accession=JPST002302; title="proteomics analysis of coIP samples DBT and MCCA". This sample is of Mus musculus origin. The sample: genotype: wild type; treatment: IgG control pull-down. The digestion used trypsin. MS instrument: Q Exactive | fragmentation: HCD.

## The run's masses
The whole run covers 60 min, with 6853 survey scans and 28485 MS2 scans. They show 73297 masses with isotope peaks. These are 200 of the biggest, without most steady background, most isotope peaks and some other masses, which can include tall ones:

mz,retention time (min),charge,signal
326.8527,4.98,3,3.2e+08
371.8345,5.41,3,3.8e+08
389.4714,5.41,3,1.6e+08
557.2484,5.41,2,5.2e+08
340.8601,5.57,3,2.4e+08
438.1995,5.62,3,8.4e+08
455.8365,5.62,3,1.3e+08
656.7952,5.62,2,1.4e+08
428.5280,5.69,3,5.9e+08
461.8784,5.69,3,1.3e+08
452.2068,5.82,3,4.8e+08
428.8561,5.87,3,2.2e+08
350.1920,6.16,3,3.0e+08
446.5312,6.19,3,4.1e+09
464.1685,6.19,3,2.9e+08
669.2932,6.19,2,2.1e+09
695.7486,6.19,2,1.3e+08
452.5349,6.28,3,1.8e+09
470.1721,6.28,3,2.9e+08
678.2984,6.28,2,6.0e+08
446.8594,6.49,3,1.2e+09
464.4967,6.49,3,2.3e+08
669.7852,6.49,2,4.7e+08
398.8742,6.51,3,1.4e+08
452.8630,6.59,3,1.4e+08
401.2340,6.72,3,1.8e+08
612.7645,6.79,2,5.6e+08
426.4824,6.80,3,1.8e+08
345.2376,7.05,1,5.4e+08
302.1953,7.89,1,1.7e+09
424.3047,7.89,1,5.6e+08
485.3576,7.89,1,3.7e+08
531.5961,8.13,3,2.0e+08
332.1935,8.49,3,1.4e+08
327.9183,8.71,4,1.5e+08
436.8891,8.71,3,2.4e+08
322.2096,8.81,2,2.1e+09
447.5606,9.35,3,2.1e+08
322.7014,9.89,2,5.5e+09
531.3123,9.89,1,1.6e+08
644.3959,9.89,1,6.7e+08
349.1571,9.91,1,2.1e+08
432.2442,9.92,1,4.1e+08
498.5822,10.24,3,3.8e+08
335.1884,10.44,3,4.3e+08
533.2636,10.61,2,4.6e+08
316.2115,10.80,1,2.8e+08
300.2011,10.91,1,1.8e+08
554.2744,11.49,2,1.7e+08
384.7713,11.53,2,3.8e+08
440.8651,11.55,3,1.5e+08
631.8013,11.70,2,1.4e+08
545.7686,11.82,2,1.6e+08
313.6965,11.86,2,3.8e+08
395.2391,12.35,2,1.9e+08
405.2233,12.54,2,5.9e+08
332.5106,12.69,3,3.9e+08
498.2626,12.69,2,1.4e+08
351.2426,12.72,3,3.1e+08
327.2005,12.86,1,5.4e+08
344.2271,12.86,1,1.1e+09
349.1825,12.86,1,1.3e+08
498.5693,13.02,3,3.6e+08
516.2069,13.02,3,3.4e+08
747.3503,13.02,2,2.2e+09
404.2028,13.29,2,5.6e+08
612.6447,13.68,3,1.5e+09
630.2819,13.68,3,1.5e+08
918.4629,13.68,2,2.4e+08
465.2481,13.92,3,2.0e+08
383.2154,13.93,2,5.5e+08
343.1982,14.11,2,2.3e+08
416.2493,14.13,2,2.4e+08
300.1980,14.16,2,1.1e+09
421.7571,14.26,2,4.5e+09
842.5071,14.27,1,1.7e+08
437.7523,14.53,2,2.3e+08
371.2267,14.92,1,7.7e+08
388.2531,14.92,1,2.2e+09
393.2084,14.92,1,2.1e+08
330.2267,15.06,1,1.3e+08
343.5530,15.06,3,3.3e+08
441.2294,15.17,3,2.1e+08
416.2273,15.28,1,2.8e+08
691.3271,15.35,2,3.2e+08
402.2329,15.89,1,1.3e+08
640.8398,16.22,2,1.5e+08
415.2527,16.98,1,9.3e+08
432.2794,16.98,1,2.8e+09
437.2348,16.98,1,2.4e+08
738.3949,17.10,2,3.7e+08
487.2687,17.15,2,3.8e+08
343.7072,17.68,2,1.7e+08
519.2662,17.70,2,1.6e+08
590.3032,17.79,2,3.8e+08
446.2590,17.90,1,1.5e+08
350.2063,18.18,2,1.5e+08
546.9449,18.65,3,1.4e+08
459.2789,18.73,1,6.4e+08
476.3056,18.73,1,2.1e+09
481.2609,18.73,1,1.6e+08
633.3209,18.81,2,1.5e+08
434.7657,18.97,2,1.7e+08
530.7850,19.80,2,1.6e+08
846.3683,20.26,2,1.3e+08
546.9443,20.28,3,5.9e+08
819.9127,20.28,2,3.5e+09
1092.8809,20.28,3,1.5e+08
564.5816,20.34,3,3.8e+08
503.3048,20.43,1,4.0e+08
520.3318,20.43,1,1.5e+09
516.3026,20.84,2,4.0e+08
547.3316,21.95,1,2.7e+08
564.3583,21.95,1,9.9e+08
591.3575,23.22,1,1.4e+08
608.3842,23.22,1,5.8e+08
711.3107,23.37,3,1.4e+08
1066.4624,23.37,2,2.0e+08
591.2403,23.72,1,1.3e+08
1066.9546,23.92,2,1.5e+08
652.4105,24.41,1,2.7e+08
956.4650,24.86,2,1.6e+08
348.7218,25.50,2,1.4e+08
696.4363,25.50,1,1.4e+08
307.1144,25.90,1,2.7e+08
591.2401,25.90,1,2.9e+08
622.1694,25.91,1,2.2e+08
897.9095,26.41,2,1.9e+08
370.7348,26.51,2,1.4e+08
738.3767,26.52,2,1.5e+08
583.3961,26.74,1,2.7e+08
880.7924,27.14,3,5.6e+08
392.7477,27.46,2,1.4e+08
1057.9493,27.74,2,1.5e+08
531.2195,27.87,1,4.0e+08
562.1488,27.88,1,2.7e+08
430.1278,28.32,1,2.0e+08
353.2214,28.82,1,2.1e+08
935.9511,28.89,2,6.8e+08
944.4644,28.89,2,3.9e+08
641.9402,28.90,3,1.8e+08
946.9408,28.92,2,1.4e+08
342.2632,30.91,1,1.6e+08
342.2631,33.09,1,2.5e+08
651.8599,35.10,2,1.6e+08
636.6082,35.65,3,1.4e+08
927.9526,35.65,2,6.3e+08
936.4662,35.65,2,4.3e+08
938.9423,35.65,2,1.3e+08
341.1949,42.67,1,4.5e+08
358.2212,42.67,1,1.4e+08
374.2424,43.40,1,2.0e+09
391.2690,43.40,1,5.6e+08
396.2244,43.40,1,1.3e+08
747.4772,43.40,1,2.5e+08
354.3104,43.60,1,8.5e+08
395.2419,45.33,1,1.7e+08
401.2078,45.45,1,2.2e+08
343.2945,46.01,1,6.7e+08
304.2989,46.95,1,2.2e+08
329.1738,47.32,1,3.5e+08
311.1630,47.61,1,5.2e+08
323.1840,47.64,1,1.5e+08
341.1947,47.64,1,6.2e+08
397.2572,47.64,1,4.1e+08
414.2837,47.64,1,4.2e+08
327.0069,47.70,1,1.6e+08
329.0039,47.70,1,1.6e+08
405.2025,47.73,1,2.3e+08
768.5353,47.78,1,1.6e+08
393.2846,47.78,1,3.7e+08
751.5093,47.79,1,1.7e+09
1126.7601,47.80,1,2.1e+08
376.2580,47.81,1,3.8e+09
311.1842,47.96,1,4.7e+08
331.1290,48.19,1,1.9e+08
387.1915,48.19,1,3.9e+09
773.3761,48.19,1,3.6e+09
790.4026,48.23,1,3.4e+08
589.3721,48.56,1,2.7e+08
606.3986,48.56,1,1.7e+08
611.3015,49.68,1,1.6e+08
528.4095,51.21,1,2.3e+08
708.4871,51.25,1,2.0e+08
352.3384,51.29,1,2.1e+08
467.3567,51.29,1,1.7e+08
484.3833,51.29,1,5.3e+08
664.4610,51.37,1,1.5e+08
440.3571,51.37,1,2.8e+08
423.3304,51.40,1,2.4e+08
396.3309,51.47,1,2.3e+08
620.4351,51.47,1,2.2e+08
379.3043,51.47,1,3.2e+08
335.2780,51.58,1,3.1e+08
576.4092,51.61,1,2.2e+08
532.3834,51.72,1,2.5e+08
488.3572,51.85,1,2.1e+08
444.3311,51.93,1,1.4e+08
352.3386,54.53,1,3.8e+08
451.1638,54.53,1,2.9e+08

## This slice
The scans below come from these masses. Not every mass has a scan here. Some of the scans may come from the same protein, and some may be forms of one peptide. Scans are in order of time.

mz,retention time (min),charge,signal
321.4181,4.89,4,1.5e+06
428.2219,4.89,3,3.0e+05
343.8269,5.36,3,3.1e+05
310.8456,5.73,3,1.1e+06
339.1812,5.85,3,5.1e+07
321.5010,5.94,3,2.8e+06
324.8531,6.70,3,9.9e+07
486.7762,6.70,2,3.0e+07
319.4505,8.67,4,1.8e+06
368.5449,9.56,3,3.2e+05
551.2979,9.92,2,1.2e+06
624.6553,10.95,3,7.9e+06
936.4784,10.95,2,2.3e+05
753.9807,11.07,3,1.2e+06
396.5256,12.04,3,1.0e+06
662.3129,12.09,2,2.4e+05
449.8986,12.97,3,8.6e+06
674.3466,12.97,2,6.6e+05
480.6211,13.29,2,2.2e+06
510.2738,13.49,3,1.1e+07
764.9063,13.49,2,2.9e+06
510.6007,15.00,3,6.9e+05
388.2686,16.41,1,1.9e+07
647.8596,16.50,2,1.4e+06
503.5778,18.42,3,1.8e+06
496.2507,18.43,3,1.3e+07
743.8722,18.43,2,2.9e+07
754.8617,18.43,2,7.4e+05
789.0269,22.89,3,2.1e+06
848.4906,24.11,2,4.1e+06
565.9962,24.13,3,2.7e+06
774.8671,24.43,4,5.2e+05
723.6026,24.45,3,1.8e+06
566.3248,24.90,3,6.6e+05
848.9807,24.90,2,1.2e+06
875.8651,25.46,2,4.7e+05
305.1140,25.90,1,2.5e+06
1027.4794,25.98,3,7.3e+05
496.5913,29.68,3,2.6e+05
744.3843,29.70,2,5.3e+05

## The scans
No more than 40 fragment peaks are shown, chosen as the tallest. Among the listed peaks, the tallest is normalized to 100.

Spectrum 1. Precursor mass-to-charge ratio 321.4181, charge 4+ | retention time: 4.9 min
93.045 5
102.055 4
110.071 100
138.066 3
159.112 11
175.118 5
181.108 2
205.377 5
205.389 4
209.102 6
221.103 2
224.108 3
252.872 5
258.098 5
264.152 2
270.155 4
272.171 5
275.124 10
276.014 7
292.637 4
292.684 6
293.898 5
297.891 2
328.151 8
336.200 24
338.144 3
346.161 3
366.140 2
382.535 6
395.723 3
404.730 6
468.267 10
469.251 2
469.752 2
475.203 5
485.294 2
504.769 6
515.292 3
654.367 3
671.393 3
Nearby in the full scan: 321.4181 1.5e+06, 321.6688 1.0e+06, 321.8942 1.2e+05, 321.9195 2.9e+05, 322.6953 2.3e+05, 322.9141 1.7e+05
Candidate sequences:
  HHAEHSVGRPR | confident
Peak assignments:
| m/z | ion |
|---|---|
| 175.118 | y1 |
| 272.171 | y2 |
| 485.294 | y4 |
| 292.684 | y5++ |
| 671.393 | y6 |
| 336.200 | y6++ |
| 404.730 | y7++ |
| 270.155 | y7+++ |
| 469.251 | y8++ |
| 504.769 | y9++ |
| 382.535 | y10+++ |
| 275.124 | b2 |
| 138.066 | b2++ |
| 346.161 | b3 |
| 475.203 | b4 |
| 468.267 | y4-NH3 |
| 654.367 | y6-NH3 |
| 395.723 | y7-H2O++ |
| 328.151 | b3-H2O |
| 181.108 | int. HA-CO |
| 209.102 | int. HA |
| 338.144 | int. HAE |
| 102.055 | imm(E) |
| 110.071 | imm(H) |
| 469.752 | y8++ iso1 |

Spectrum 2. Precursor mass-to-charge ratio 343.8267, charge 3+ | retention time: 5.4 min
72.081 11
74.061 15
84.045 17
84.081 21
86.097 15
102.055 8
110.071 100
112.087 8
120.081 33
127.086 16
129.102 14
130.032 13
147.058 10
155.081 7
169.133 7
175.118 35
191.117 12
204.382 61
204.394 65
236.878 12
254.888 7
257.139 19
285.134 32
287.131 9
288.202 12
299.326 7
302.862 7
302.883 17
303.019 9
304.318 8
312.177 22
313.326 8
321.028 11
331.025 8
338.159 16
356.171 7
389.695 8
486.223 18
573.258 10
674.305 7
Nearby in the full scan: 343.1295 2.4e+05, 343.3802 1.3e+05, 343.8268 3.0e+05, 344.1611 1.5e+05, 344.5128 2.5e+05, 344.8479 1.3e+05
Candidate sequences:
  HFATSC(pam)HR | fairly confident
Peak assignments:
| m/z | ion |
|---|---|
| 175.118 | y1 |
| 312.177 | y2 |
| 486.223 | y3 |
| 573.258 | y4 |
| 287.131 | y4++ |
| 674.305 | y5 |
| 285.134 | b2 |
| 356.171 | b3 |
| 338.159 | b3-H2O |
| 257.139 | a2 |
| 74.061 | imm(T) |
| 110.071 | imm(H) |
| 112.087 | imm(R-NH3) |
| 120.081 | imm(F) |

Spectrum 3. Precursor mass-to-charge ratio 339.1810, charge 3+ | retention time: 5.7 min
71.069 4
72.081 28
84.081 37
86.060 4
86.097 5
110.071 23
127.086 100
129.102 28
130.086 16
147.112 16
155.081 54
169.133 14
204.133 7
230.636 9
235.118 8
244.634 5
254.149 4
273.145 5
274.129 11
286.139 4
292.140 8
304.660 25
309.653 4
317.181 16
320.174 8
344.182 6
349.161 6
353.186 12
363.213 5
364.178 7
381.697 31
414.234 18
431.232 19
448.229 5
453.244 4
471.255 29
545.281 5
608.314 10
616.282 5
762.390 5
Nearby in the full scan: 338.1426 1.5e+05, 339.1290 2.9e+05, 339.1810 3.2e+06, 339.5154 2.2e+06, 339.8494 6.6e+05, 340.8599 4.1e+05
Candidate sequences:
  GPVGPHGPP(ox)GK | leaning
Peak assignments:
| m/z | ion |
|---|---|
| 147.112 | y1 |
| 204.133 | y2 |
| 317.181 | y3 |
| 414.234 | y4 |
| 471.255 | y5 |
| 608.314 | y6 |
| 304.660 | y6++ |
| 353.186 | y7++ |
| 762.390 | y8 |
| 381.697 | y8++ |
| 431.232 | y9++ |
| 320.174 | y10+++ |
| 155.081 | b2 |
| 254.149 | b3 |
| 545.281 | b6 |
| 273.145 | b6++ |
| 129.102 | y1-H2O |
| 130.086 | y1-NH3 |
| 127.086 | a2 |
| 235.118 | int. PH |
| 292.140 | int. GPH |
| 349.161 | int. GPHG |
| 72.081 | imm(V) |
| 84.081 | imm(K-NH3) |
| 110.071 | imm(H) |

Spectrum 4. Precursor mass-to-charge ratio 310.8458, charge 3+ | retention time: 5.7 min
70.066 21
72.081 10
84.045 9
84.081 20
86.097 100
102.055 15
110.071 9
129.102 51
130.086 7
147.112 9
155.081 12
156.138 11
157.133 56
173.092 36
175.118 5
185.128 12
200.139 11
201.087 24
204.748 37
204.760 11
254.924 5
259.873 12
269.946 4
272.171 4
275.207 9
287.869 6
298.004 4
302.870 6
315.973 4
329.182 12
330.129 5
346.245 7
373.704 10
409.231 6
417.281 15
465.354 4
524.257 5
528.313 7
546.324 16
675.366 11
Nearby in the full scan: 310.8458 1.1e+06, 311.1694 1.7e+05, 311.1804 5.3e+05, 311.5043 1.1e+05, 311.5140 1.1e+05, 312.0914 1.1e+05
Candidate sequences:
  ALAEEAAKK | confident
Peak assignments:
| m/z | ion |
|---|---|
| 147.112 | y1 |
| 275.207 | y2 |
| 346.245 | y3 |
| 417.281 | y4 |
| 546.324 | y5 |
| 675.366 | y6 |
| 373.704 | y7++ |
| 185.128 | b2 |
| 129.102 | y1-H2O |
| 130.086 | y1-NH3 |
| 528.313 | y5-H2O |
| 329.182 | y6-H2O++ |
| 157.133 | a2 |
| 173.092 | int. AE-CO |
| 200.139 | int. AK |
| 201.087 | int. AE |
| 330.129 | int. AEE |
| 84.045 | imm(E-H2O) |
| 84.081 | imm(K-NH3) |
| 86.097 | imm(L/I) |
| 102.055 | imm(E) |

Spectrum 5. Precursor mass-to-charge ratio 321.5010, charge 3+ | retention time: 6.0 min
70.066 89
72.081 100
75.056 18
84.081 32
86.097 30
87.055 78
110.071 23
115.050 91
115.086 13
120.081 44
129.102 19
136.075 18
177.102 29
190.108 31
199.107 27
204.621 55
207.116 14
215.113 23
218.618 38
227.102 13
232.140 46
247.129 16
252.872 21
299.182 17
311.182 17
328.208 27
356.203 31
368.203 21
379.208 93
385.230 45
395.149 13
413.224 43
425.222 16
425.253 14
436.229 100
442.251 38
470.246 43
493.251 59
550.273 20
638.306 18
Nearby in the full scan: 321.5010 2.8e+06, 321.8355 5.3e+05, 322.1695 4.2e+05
Candidate sequences:
  GGR(me2)GGLM(ox)DR | leaning
Peak assignments:
| m/z | ion |
|---|---|
| 115.050 | b2 |
| 299.182 | b3 |
| 356.203 | b4 |
| 413.224 | b5 |
| 207.116 | b5++ |
| 87.055 | a2 |
| 328.208 | a4 |
| 385.230 | a5 |
| 86.097 | imm(L/I) |

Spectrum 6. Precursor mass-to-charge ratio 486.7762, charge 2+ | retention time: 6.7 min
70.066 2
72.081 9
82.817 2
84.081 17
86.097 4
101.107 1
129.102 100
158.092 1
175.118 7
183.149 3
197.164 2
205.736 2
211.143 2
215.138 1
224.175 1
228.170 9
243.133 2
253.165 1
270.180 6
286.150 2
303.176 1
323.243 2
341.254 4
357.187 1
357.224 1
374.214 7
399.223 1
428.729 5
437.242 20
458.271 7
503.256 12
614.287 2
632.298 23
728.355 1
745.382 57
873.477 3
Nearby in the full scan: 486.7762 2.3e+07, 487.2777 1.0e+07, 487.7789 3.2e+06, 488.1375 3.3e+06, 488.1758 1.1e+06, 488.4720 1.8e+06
Candidate sequences:
  VKLEEAQR | confident
Peak assignments:
| m/z | ion |
|---|---|
| 175.118 | y1 |
| 303.176 | y2 |
| 374.214 | y3 |
| 503.256 | y4 |
| 632.298 | y5 |
| 745.382 | y6 |
| 873.477 | y7 |
| 437.242 | y7++ |
| 228.170 | b2 |
| 341.254 | b3 |
| 158.092 | y1-NH3 |
| 286.150 | y2-NH3 |
| 357.187 | y3-NH3 |
| 614.287 | y5-H2O |
| 728.355 | y6-NH3 |
| 428.729 | y7-NH3++ |
| 211.143 | b2-NH3 |
| 323.243 | b3-H2O |
| 215.138 | int. LE-CO |
| 243.133 | int. LE |
| 72.081 | imm(V) |
| 84.081 | imm(K-NH3) |
| 86.097 | imm(L/I) |
| 101.107 | imm(K) |

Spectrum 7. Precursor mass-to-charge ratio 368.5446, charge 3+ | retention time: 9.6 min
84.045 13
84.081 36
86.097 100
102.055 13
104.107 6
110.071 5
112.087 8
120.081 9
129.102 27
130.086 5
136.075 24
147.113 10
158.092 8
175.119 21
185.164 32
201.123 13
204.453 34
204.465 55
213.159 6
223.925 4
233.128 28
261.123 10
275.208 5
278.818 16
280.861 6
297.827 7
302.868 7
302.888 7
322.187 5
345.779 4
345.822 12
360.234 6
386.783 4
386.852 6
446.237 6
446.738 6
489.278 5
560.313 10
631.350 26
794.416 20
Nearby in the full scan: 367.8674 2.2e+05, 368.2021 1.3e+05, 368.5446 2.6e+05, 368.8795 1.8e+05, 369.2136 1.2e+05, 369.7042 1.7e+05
Candidate sequences:
  IVPYAAEGKR | confident
Peak assignments:
| m/z | ion |
|---|---|
| 175.119 | y1 |
| 360.234 | y3 |
| 489.278 | y4 |
| 560.313 | y5 |
| 631.350 | y6 |
| 794.416 | y7 |
| 446.237 | y8++ |
| 297.827 | y8+++ |
| 213.159 | b2 |
| 158.092 | y1-NH3 |
| 185.164 | a2 |
| 233.128 | int. PY-CO |
| 261.123 | int. PY |
| 84.045 | imm(E-H2O) |
| 84.081 | imm(K-NH3) |
| 86.097 | imm(L/I) |
| 102.055 | imm(E) |
| 112.087 | imm(R-NH3) |
| 136.075 | imm(Y) |
| 446.738 | y8++ iso1 |

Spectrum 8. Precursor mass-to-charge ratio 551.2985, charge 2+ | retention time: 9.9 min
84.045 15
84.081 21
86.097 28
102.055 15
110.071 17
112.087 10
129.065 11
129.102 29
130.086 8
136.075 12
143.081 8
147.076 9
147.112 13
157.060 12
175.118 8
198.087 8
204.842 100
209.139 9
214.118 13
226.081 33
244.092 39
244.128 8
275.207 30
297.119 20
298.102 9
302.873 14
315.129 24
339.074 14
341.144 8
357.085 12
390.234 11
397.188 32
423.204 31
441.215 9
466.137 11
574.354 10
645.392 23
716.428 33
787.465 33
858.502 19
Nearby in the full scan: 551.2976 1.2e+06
Candidate sequences:
  (ac)-SNAAAAALDKK | leaning
Peak assignments:
| m/z | ion |
|---|---|
| 147.112 | y1 |
| 275.207 | y2 |
| 390.234 | y3 |
| 574.354 | y5 |
| 645.392 | y6 |
| 716.428 | y7 |
| 787.465 | y8 |
| 858.502 | y9 |
| 244.092 | b2 |
| 315.129 | b3 |
| 129.102 | y1-H2O |
| 130.086 | y1-NH3 |
| 226.081 | b2-H2O |
| 297.119 | b3-H2O |
| 298.102 | b3-NH3 |
| 102.055 | a1 |
| 143.081 | int. AA |
| 214.118 | int. AAA |
| 244.128 | int. DK |
| 84.081 | imm(K-NH3) |
| 86.097 | imm(L/I) |

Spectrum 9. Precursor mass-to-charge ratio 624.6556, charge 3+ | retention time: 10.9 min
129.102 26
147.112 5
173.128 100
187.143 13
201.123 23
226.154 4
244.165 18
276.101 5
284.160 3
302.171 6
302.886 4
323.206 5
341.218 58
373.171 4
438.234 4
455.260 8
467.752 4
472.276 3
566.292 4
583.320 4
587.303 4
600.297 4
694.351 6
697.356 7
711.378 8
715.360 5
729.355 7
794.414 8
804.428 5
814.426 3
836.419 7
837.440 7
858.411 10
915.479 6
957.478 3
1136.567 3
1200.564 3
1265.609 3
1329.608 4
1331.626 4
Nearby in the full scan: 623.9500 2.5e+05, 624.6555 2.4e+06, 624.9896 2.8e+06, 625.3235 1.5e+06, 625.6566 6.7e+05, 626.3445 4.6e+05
Candidate sequences:
  TVTIKEDQVM(ox)QQNPPK | confident
Peak assignments:
| m/z | ion |
|---|---|
| 147.112 | y1 |
| 244.165 | y2 |
| 341.218 | y3 |
| 455.260 | y4 |
| 583.320 | y5 |
| 711.378 | y6 |
| 858.411 | y7 |
| 957.478 | y8 |
| 1200.564 | y10 |
| 1329.608 | y11 |
| 729.355 | y12++ |
| 836.419 | y14++ |
| 201.123 | b2 |
| 302.171 | b3 |
| 915.479 | b8 |
| 129.102 | y1-H2O |
| 226.154 | y2-H2O |
| 323.206 | y3-H2O |
| 438.234 | y4-NH3 |
| 566.292 | y5-NH3 |
| 694.351 | y6-NH3 |
| 794.414 | y7-CH4SO |
| 1136.567 | y10-CH4SO |
| 1265.609 | y11-CH4SO |
| 697.356 | y12-CH4SO++ |
| 284.160 | b3-H2O |
| 173.128 | a2 |
| 276.101 | int. M(ox)Q |
| 373.171 | int. KED |
| 472.276 | int. TIKE |

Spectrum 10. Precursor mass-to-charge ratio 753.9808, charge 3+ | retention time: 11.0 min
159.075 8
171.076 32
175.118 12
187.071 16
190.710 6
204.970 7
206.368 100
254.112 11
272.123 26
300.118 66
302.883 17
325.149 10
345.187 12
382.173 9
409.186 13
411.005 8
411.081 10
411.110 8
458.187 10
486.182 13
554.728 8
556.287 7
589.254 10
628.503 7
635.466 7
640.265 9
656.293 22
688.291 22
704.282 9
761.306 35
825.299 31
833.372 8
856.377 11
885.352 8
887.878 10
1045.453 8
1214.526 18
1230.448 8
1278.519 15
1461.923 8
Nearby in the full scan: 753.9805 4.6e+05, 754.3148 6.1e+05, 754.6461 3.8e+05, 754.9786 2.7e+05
Candidate sequences:
  GEP(ox)GEP(ox)GTAGPP(ox)GPSVGDEDSM(ox)R | doubtful
Peak assignments:
| m/z | ion |
|---|---|
| 175.118 | y1 |
| 409.186 | y3 |
| 825.299 | y7 |
| 554.728 | y10++ |
| 1278.519 | y12 |
| 688.291 | y13++ |
| 887.878 | y18++ |
| 187.071 | b2 |
| 300.118 | b3 |
| 486.182 | b5 |
| 885.352 | b10 |
| 345.187 | y3-CH4SO |
| 589.254 | y5-CH4SO |
| 704.282 | y6-CH4SO |
| 761.306 | y7-CH4SO |
| 1214.526 | y12-CH4SO |
| 656.293 | y13-CH4SO++ |
| 159.075 | a2 |
| 272.123 | a3 |
| 458.187 | a5 |
| 325.149 | int. GPP(ox)G |

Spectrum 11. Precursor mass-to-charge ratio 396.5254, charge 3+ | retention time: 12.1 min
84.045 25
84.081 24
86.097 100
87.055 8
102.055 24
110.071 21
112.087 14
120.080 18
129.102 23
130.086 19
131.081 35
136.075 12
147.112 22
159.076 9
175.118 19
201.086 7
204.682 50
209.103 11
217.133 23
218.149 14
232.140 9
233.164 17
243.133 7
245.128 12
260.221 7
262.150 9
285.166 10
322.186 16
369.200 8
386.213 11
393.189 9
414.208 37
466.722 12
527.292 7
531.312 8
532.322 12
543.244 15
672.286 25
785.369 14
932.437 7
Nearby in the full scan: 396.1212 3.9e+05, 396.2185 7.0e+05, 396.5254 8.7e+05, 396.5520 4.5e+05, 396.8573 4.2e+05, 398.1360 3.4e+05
Candidate sequences:
  SAPFIEC(pam)HGR | fairly confident
Peak assignments:
| m/z | ion |
|---|---|
| 175.118 | y1 |
| 232.140 | y2 |
| 369.200 | y3 |
| 543.244 | y4 |
| 672.286 | y5 |
| 785.369 | y6 |
| 393.189 | y6++ |
| 932.437 | y7 |
| 466.722 | y7++ |
| 159.076 | b2 |
| 131.081 | a2 |
| 217.133 | int. PF-CO |
| 243.133 | int. IE |
| 245.128 | int. PF |
| 84.045 | imm(E-H2O) |
| 86.097 | imm(L/I) |
| 102.055 | imm(E) |
| 110.071 | imm(H) |
| 112.087 | imm(R-NH3) |
| 120.080 | imm(F) |

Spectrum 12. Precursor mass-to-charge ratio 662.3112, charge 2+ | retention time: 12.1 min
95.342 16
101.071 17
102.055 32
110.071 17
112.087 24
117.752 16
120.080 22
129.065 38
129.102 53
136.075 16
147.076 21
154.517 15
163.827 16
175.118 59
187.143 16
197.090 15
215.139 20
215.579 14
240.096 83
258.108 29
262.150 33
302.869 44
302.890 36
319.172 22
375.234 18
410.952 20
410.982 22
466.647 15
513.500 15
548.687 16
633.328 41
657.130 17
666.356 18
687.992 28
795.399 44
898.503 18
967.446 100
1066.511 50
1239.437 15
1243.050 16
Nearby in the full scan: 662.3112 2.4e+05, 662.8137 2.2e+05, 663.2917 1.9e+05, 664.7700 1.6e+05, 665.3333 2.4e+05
Candidate sequences:
  EQVGDQ(deam)YQTVR | confident
Peak assignments:
| m/z | ion |
|---|---|
| 175.118 | y1 |
| 375.234 | y3 |
| 666.356 | y5 |
| 795.399 | y6 |
| 967.446 | y8 |
| 1066.511 | y9 |
| 258.108 | b2 |
| 240.096 | b2-H2O |
| 102.055 | a1 |
| 101.071 | imm(Q) |
| 112.087 | imm(R-NH3) |
| 136.075 | imm(Y) |

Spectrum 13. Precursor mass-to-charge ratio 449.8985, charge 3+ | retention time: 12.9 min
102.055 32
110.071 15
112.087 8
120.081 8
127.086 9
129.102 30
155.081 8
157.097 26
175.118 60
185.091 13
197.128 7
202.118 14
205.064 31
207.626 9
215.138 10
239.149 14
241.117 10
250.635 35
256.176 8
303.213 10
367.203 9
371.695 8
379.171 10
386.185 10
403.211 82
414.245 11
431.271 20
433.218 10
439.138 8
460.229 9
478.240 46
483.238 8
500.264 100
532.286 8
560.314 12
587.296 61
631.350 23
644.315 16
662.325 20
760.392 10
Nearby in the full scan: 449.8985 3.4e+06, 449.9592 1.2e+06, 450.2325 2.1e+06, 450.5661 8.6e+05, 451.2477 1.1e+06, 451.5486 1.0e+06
Candidate sequences:
  GPSHVPSVSPPMR | confident
Peak assignments:
| m/z | ion |
|---|---|
| 175.118 | y1 |
| 403.211 | y3 |
| 500.264 | y4 |
| 250.635 | y4++ |
| 587.296 | y5 |
| 155.081 | b2 |
| 379.171 | b4 |
| 478.240 | b5 |
| 662.325 | b7 |
| 386.185 | y3-NH3 |
| 483.238 | y4-NH3 |
| 460.229 | b5-H2O |
| 644.315 | b7-H2O |
| 127.086 | a2 |
| 157.097 | int. PS-CO |
| 185.091 | int. PS |
| 197.128 | int. VP |
| 110.071 | imm(H) |
| 112.087 | imm(R-NH3) |

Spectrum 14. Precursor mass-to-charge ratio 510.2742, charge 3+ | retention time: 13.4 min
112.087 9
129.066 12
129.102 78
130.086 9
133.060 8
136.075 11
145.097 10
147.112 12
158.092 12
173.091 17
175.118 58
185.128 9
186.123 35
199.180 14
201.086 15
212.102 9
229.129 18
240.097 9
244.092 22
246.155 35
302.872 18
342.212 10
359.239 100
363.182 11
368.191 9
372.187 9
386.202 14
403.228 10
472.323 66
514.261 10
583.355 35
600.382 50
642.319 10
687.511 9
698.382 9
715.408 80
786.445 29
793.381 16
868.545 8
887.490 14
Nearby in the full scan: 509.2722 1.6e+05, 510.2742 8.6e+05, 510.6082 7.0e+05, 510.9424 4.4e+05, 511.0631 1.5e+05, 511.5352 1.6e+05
Candidate sequences:
  GKAEQQTADQLLAR | confident
Peak assignments:
| m/z | ion |
|---|---|
| 175.118 | y1 |
| 246.155 | y2 |
| 359.239 | y3 |
| 472.323 | y4 |
| 600.382 | y5 |
| 715.408 | y6 |
| 786.445 | y7 |
| 887.490 | y8 |
| 186.123 | b2 |
| 386.202 | b4 |
| 514.261 | b5 |
| 642.319 | b6 |
| 372.187 | b7++ |
| 158.092 | y1-NH3 |
| 229.129 | y2-NH3 |
| 342.212 | y3-NH3 |
| 583.355 | y5-NH3 |
| 698.382 | y6-NH3 |
| 368.191 | b4-H2O |
| 363.182 | b7-H2O++ |
| 145.097 | int. TA-CO |
| 173.091 | int. TA |
| 185.128 | int. LA |
| 201.086 | int. AE |
| 244.092 | int. DQ |
| 112.087 | imm(R-NH3) |

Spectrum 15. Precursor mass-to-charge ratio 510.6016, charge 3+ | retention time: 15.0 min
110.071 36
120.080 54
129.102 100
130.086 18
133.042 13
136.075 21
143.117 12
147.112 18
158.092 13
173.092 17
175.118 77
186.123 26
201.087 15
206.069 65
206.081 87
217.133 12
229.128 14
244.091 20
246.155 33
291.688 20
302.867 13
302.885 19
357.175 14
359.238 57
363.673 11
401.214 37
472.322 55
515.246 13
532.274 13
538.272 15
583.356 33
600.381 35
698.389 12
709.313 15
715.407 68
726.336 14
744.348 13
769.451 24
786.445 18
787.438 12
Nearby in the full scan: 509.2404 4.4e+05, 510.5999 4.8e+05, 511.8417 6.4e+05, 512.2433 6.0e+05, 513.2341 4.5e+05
Compared with scan 14, the neutral mass is about 0.98 Da heavier. Shared peaks include that scan's b2, y1, y2, y3, y4, y5, y6 and y7. Moved by the same mass: scan 14's b5 to 515.246.
Candidate sequences:
  GKAEQ(deam)QTADQLLAR | fairly confident
  GKAEQQ(deam)TADQLLAR | doubtful
The peaks do not settle the modification site.
Peak assignments under the best match:
| m/z | ion |
|---|---|
| 175.118 | y1 |
| 246.155 | y2 |
| 359.238 | y3 |
| 472.322 | y4 |
| 600.381 | y5 |
| 715.407 | y6 |
| 786.445 | y7 |
| 186.123 | b2 |
| 515.246 | b5 |
| 744.348 | b7 |
| 158.092 | y1-NH3 |
| 229.128 | y2-NH3 |
| 583.356 | y5-NH3 |
| 120.080 | b3-H2O++ |
| 726.336 | b7-H2O |
| 363.673 | b7-H2O++ |
| 173.092 | int. TA |
| 201.087 | int. AE |
| 244.091 | int. DQ |
| 357.175 | int. DQL |

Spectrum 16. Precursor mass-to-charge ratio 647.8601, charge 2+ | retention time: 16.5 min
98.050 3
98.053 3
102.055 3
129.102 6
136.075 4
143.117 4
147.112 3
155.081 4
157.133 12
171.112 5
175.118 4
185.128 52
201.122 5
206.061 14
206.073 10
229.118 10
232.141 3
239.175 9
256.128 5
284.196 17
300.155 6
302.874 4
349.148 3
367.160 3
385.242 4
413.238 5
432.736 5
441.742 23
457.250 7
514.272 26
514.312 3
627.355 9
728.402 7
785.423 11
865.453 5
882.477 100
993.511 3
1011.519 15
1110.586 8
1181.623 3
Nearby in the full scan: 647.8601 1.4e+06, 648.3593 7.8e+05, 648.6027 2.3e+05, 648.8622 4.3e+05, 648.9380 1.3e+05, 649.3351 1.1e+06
Candidate sequences:
  IAVQ(deam)PGTLGPQGR | confident
Peak assignments:
| m/z | ion |
|---|---|
| 175.118 | y1 |
| 232.141 | y2 |
| 457.250 | y4 |
| 514.272 | y5 |
| 627.355 | y6 |
| 728.402 | y7 |
| 785.423 | y8 |
| 882.477 | y9 |
| 441.742 | y9++ |
| 1011.519 | y10 |
| 1110.586 | y11 |
| 1181.623 | y12 |
| 185.128 | b2 |
| 284.196 | b3 |
| 413.238 | b4 |
| 865.453 | y9-NH3 |
| 432.736 | y9-H2O++ |
| 993.511 | y10-H2O |
| 157.133 | a2 |
| 385.242 | a4 |
| 143.117 | int. AV-CO |
| 155.081 | int. PG |
| 171.112 | int. AV |
| 201.122 | int. VQ(deam)-CO |
| 229.118 | int. VQ(deam) |
| 256.128 | int. PGT |
| 300.155 | int. AVQ(deam) |

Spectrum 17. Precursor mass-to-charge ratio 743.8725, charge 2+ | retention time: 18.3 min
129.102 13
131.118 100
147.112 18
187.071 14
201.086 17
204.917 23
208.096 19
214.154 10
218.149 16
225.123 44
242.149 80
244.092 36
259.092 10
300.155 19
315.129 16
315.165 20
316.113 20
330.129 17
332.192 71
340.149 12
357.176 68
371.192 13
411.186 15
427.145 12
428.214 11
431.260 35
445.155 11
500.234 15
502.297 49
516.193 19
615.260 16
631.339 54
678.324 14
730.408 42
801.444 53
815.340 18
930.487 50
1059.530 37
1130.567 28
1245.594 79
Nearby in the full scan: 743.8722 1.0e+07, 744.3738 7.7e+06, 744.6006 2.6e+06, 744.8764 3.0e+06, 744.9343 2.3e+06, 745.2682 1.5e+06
Candidate sequences:
  LQDAEEAVEAVNAK | confident
Peak assignments:
| m/z | ion |
|---|---|
| 147.112 | y1 |
| 218.149 | y2 |
| 332.192 | y3 |
| 431.260 | y4 |
| 502.297 | y5 |
| 631.339 | y6 |
| 730.408 | y7 |
| 801.444 | y8 |
| 930.487 | y9 |
| 1059.530 | y10 |
| 1130.567 | y11 |
| 1245.594 | y12 |
| 242.149 | b2 |
| 357.176 | b3 |
| 428.214 | b4 |
| 129.102 | y1-H2O |
| 315.165 | y3-NH3 |
| 678.324 | y13-H2O++ |
| 225.123 | b2-NH3 |
| 340.149 | b3-NH3 |
| 411.186 | b4-NH3 |
| 214.154 | a2 |
| 187.071 | int. DA |
| 201.086 | int. AE |
| 244.092 | int. QD |
| 259.092 | int. EE |
| 300.155 | int. EAV |
| 315.129 | int. QDA |
| 316.113 | int. DAE |
| 330.129 | int. AEE |
| 371.192 | int. AVEA |
| 445.155 | int. DAEE |

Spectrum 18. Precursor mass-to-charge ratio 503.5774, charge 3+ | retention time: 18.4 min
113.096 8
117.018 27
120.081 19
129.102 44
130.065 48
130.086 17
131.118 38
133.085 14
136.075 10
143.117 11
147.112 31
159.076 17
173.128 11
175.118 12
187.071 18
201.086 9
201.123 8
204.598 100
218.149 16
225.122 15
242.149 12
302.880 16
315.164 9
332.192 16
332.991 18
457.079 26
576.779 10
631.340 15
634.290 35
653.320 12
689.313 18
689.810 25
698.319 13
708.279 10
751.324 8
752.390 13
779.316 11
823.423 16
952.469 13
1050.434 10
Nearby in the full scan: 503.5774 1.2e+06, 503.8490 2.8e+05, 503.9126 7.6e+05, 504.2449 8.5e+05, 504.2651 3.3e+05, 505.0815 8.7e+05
Relative to scan 17, the neutral mass is about 21.98 Da heavier. The peaks in common include scan 17's b2, y1, y2 and y3. Shifted by that mass: that scan's y6 to 653.320, y7 to 752.390, y8 to 823.423, y9 to 952.469.
Candidate sequences:
  LQDAEEAVEAVNAK plus a sodium ion in place of a proton (+21.982 Da), site not determined | fairly confident
Peak assignments:
| m/z | ion |
|---|---|
| 147.112 | y1 |
| 218.149 | y2 |
| 332.192 | y3 |
| 653.320 | y6 |
| 752.390 | y7 |
| 823.423 | y8 |
| 952.469 | y9 |
| 576.779 | y11++ |
| 634.290 | y12++ |
| 698.319 | y13++ |
| 242.149 | b2 |
| 129.102 | y1-H2O |
| 130.086 | y1-NH3 |
| 201.123 | y2-NH3 |
| 315.164 | y3-NH3 |
| 689.313 | y13-H2O++ |
| 689.810 | y13-NH3++ |
| 225.122 | b2-NH3 |

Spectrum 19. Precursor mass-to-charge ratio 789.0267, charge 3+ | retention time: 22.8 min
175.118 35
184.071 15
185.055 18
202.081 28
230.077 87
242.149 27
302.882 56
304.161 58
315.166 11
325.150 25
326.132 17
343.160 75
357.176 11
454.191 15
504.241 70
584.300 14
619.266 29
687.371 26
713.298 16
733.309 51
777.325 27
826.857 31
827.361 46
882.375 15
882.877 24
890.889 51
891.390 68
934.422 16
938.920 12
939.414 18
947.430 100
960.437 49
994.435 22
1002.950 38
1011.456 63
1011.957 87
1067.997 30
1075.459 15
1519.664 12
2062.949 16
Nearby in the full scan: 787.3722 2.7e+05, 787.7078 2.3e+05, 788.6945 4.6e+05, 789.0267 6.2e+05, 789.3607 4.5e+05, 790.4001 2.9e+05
Candidate sequences:
  NDLQLQVQSETEN(deam)LMDAEER picked at isotope +2 | doubtful
  NDLQLQ(deam)VQSETENLMDAEER picked at isotope +2 | doubtful
  NDLQLQVQ(deam)SETENLMDAEER picked at isotope +2 | doubtful
Peak assignments under the best match:
| m/z | ion |
|---|---|
| 175.118 | y1 |
| 304.161 | y2 |
| 504.241 | y4 |
| 619.266 | y5 |
| 230.077 | b2 |
| 343.160 | b3 |
| 584.300 | b5 |
| 325.150 | b3-H2O |
| 326.132 | b3-NH3 |
| 454.191 | b4-NH3 |
| 202.081 | a2 |
| 315.166 | a3 |
| 357.176 | int. DLQ |

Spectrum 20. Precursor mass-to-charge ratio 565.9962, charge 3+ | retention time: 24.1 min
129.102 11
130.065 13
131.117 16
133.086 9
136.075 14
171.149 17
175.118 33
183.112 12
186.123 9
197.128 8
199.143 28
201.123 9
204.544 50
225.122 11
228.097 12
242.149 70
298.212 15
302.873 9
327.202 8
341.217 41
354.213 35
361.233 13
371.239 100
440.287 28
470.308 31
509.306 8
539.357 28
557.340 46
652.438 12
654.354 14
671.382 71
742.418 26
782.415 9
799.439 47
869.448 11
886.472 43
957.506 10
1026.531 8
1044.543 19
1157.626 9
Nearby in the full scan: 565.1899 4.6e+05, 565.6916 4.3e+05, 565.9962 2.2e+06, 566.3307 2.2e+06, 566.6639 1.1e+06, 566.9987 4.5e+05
Candidate sequences:
  IQVVVLSASGANSVPVR | confident
Peak assignments:
| m/z | ion |
|---|---|
| 175.118 | y1 |
| 371.239 | y3 |
| 186.123 | y3++ |
| 470.308 | y4 |
| 557.340 | y5 |
| 671.382 | y6 |
| 742.418 | y7 |
| 799.439 | y8 |
| 886.472 | y9 |
| 957.506 | y10 |
| 1044.543 | y11 |
| 1157.626 | y12 |
| 242.149 | b2 |
| 341.217 | b3 |
| 440.287 | b4 |
| 539.357 | b5 |
| 652.438 | b6 |
| 354.213 | y3-NH3 |
| 654.354 | y6-NH3 |
| 782.415 | y8-NH3 |
| 869.448 | y9-NH3 |
| 1026.531 | y11-H2O |
| 225.122 | b2-NH3 |
| 171.149 | int. VV-CO |
| 183.112 | int. LS-H2O |
| 197.128 | int. VP |
| 199.143 | int. VV |
| 201.123 | int. LS |
| 298.212 | int. VVV |
| 327.202 | int. QVV |

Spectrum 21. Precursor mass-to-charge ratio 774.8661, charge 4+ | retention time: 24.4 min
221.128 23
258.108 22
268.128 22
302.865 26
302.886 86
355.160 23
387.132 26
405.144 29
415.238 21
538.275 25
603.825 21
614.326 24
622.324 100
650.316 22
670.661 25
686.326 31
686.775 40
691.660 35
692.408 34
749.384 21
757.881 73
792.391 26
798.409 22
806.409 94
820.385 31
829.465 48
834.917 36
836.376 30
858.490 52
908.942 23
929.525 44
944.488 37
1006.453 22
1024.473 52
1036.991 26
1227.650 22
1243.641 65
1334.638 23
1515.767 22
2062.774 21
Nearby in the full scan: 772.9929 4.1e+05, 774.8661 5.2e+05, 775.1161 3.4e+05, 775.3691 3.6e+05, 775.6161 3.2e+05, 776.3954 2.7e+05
Candidate sequences:
  GFP(ox)GPP(ox)GPDGLP(ox)GSM(ox)GPP(ox)GTP(ox)SVDHGFLVTR | doubtful
Peak assignments:
| m/z | ion |
|---|---|
| 692.408 | y6 |
| 829.465 | y7 |
| 415.238 | y7++ |
| 944.488 | y8 |
| 1243.641 | y11 |
| 622.324 | y11++ |
| 757.881 | y14++ |
| 806.409 | y15++ |
| 834.917 | y16++ |
| 1036.991 | y20++ |
| 691.660 | y20+++ |
| 1024.473 | b11 |
| 1006.453 | b11-H2O |
| 258.108 | int. P(ox)GS |
| 268.128 | int. P(ox)GP |
| 405.144 | int. P(ox)GSM(ox) |

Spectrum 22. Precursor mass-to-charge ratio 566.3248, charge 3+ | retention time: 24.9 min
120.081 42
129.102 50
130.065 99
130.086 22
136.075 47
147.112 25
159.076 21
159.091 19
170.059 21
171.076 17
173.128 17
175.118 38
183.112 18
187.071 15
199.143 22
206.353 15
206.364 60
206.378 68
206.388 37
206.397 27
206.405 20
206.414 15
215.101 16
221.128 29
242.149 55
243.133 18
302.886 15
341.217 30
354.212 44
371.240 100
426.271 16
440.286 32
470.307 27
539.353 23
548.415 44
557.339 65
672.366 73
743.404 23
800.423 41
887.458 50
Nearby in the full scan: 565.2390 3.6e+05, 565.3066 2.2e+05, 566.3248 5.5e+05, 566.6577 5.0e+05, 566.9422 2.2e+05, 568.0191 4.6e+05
Compared with scan 20, the neutral mass is about 0.99 Da heavier. Shared peaks include scan 20's b2, b3, b4, b5, y1, y3, y4 and y5. Moved by the same mass: scan 20's y6 to 672.366, y7 to 743.404, y8 to 800.423, y9 to 887.458.
Candidate sequences:
  IQVVVLSASGAN(deam)SVPVR | confident
Peak assignments:
| m/z | ion |
|---|---|
| 175.118 | y1 |
| 371.240 | y3 |
| 470.307 | y4 |
| 557.339 | y5 |
| 672.366 | y6 |
| 743.404 | y7 |
| 800.423 | y8 |
| 887.458 | y9 |
| 242.149 | b2 |
| 341.217 | b3 |
| 440.286 | b4 |
| 539.353 | b5 |
| 354.212 | y3-NH3 |
| 159.076 | int. SA |
| 187.071 | int. AN(deam) |
| 199.143 | int. VV |
| 426.271 | int. QVVV |

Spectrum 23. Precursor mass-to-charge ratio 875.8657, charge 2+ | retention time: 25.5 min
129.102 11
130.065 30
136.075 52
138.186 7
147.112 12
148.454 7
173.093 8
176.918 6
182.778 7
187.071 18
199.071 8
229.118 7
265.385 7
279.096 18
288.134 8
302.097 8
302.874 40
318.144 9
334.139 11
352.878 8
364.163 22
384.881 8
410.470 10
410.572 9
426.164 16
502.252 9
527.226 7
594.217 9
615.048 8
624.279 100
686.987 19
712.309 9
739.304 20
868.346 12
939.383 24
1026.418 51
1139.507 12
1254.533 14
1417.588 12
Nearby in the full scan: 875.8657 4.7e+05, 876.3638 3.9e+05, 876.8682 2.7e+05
Candidate sequences:
  EGFYDLSAEDPYGC(cam)K | confident
Peak assignments:
| m/z | ion |
|---|---|
| 147.112 | y1 |
| 364.163 | y3 |
| 527.226 | y4 |
| 624.279 | y5 |
| 739.304 | y6 |
| 868.346 | y7 |
| 939.383 | y8 |
| 1026.418 | y9 |
| 1139.507 | y10 |
| 1254.533 | y11 |
| 1417.588 | y12 |
| 187.071 | b2 |
| 334.139 | b3 |
| 129.102 | y1-H2O |
| 426.164 | y7-NH3++ |
| 594.217 | b5-H2O |
| 229.118 | int. DL |
| 279.096 | int. YD |
| 318.144 | int. PYG |
| 136.075 | imm(Y) |

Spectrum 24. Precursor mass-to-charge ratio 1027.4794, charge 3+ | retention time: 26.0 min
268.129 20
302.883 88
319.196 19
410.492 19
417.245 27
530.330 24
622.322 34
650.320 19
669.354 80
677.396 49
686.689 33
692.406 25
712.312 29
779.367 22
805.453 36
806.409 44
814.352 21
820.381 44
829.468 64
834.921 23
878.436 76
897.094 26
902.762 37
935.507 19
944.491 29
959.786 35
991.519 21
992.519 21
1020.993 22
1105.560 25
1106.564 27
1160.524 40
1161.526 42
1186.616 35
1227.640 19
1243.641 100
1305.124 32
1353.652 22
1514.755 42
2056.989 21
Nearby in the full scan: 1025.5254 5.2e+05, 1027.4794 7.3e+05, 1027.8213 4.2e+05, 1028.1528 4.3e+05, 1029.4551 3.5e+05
Candidate sequences:
  GFP(ox)GPP(ox)GP(ox)DGLPGSMGPP(ox)GTP(ox)SVDHGFLVTR | doubtful
  GFP(ox)GPP(ox)GPDGLPGSM(ox)GPP(ox)GTP(ox)SVDHGFLVTR | doubtful
The peaks do not settle the modification site.
Peak assignments under the best match:
| m/z | ion |
|---|---|
| 692.406 | y6 |
| 829.468 | y7 |
| 944.491 | y8 |
| 1243.641 | y11 |
| 622.322 | y11++ |
| 1514.755 | y14 |
| 806.409 | y15++ |
| 834.921 | y16++ |
| 1020.993 | y20++ |
| 1305.124 | y26++ |
| 1353.652 | y27++ |
| 268.129 | int. P(ox)GP |

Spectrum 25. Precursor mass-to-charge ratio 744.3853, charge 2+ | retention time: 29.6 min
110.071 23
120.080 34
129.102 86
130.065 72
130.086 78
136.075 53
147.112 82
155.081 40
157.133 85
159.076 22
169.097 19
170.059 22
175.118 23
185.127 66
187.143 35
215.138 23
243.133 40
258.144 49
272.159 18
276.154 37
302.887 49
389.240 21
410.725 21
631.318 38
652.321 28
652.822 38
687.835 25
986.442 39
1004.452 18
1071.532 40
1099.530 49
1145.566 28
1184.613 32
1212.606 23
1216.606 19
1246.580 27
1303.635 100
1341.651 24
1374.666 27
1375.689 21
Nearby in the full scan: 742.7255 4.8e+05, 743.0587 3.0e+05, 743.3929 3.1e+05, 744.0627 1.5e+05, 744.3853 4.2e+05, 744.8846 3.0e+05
Candidate sequences:
  LASADIETYLLEK with a sodium ion in place of a proton (+21.982 Da) (unlocalised) | fairly confident
Peak assignments:
| m/z | ion |
|---|---|
| 147.112 | y1 |
| 276.154 | y2 |
| 389.240 | y3 |
| 1145.566 | y9 |
| 1216.606 | y10 |
| 1303.635 | y11 |
| 652.321 | y11++ |
| 1374.666 | y12 |
| 687.835 | y12++ |
| 185.127 | b2 |
| 272.159 | b3 |
| 986.442 | b9 |
| 1099.530 | b10 |
| 1212.606 | b11 |
| 1341.651 | b12 |
| 129.102 | y1-H2O |
| 130.086 | y1-NH3 |
| 258.144 | y2-H2O |
| 157.133 | a2 |
| 1071.532 | a10 |
| 1184.613 | a11 |
| 159.076 | int. AS |
| 215.138 | int. IE-CO |
| 243.133 | int. IE |
| 136.075 | imm(Y) |
| 652.822 | y11++ iso1 |

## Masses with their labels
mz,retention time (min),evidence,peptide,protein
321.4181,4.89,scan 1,HHAEHSVGRPR,Fn1
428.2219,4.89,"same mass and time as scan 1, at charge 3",HHAEHSVGRPR,Fn1
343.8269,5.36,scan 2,HFATSC(pam)HR,Lamb2
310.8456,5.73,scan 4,ALAEEAAKK,Lamc1
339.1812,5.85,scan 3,GPVGPHGPP(ox)GK (uncertain),"Col3a1, if the peptide is right"
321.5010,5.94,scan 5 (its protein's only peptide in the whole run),GGR(me2)GGLM(ox)DR (uncertain),"Ewsr1, if the peptide is right (rests on one peptide)"
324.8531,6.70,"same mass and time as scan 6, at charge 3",VKLEEAQR,Myh6
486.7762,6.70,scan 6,VKLEEAQR,Myh6
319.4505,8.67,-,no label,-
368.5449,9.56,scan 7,IVPYAAEGKR,Speg
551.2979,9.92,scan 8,(ac)-SNAAAAALDKK (uncertain),"Myh6 (or a close relative), if the peptide is right"
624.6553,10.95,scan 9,TVTIKEDQVM(ox)QQNPPK,Myh6
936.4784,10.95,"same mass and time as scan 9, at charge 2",TVTIKEDQVM(ox)QQNPPK,Myh6
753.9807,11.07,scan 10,GEP(ox)GEP(ox)GTAGPP(ox)GPSVGDEDSM(ox)R (only a guess),"Col4a2, if the peptide is right"
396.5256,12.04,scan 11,SAPFIEC(pam)HGR,Col4a1
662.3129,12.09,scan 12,EQVGDQ(deam)YQTVR,Lamb2
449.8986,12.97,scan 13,GPSHVPSVSPPMR,Hspg2
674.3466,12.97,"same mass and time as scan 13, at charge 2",GPSHVPSVSPPMR,Hspg2
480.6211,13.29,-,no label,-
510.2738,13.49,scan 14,GKAEQQTADQLLAR,Lamc1
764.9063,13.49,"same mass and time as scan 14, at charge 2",GKAEQQTADQLLAR,Lamc1
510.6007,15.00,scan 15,GKAEQ(deam)QTADQLLAR (site uncertain),Lamc1
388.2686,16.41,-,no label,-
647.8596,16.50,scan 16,IAVQ(deam)PGTLGPQGR,Col4a2
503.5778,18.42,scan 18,"LQDAEEAVEAVNAK plus a sodium ion in place of a proton (+21.982 Da), site not determined",Myh6 (or a close relative)
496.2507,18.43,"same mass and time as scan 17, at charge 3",LQDAEEAVEAVNAK,Myh6 (or a close relative)
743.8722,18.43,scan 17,LQDAEEAVEAVNAK,Myh6 (or a close relative)
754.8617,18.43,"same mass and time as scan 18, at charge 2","LQDAEEAVEAVNAK and a sodium ion in place of a proton (+21.982 Da), position not fixed by the fragments",Myh6 (or a close relative)
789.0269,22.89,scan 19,NDLQLQVQSETEN(deam)LMDAEER picked at isotope +2 (uncertain),a variant or close relative of Myh6
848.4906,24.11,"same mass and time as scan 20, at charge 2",IQVVVLSASGANSVPVR,Hspg2
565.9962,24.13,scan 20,IQVVVLSASGANSVPVR,Hspg2
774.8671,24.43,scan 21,GFP(ox)GPP(ox)GPDGLP(ox)GSM(ox)GPP(ox)GTP(ox)SVDHGFLVTR (only a guess),"Col4a1, if the peptide is right"
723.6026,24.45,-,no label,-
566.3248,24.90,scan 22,IQVVVLSASGAN(deam)SVPVR,Hspg2
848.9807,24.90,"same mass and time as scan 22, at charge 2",IQVVVLSASGAN(deam)SVPVR,Hspg2
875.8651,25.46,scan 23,EGFYDLSAEDPYGC(cam)K,Lamb1
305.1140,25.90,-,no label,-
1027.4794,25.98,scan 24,GFP(ox)GPP(ox)GP(ox)DGLPGSMGPP(ox)GTP(ox)SVDHGFLVTR (only a guess),"Col4a1, if the peptide is right"
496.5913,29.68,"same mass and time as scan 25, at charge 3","LASADIETYLLEK and a sodium ion in place of a proton (+21.982 Da), position not fixed by the fragments",Myh6 (or a close relative)
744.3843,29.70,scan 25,"LASADIETYLLEK, carrying a sodium ion in place of a proton (+21.982 Da) at an undetermined site",Myh6 (or a close relative)

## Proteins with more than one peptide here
- Scans 2 and 12: 2 peptides of Laminin subunit beta-2 (Lamb2, Q61292). These scans cover residues 939-946 and 1705-1715 of its 1799 residues.
- Scans 4, 14 and 15: 2 peptides of Laminin subunit gamma-1 (Lamc1, P02468). These scans cover residues 1326-1339 and 1345-1353 of its 1607 residues.
- Scans 6, 9, 17, 18, 19 and 25: 5 peptides of Myosin-6 (Myh6, Q02566) or of its close relatives. Scan 8 may belong here too.
- Scans 13, 20 and 22: 2 peptides of Basement membrane-specific heparan sulfate proteoglycan core protein (Hspg2, E9PZ16). These scans cover residues 2037-2053 and 2619-2631 of its 4383 residues.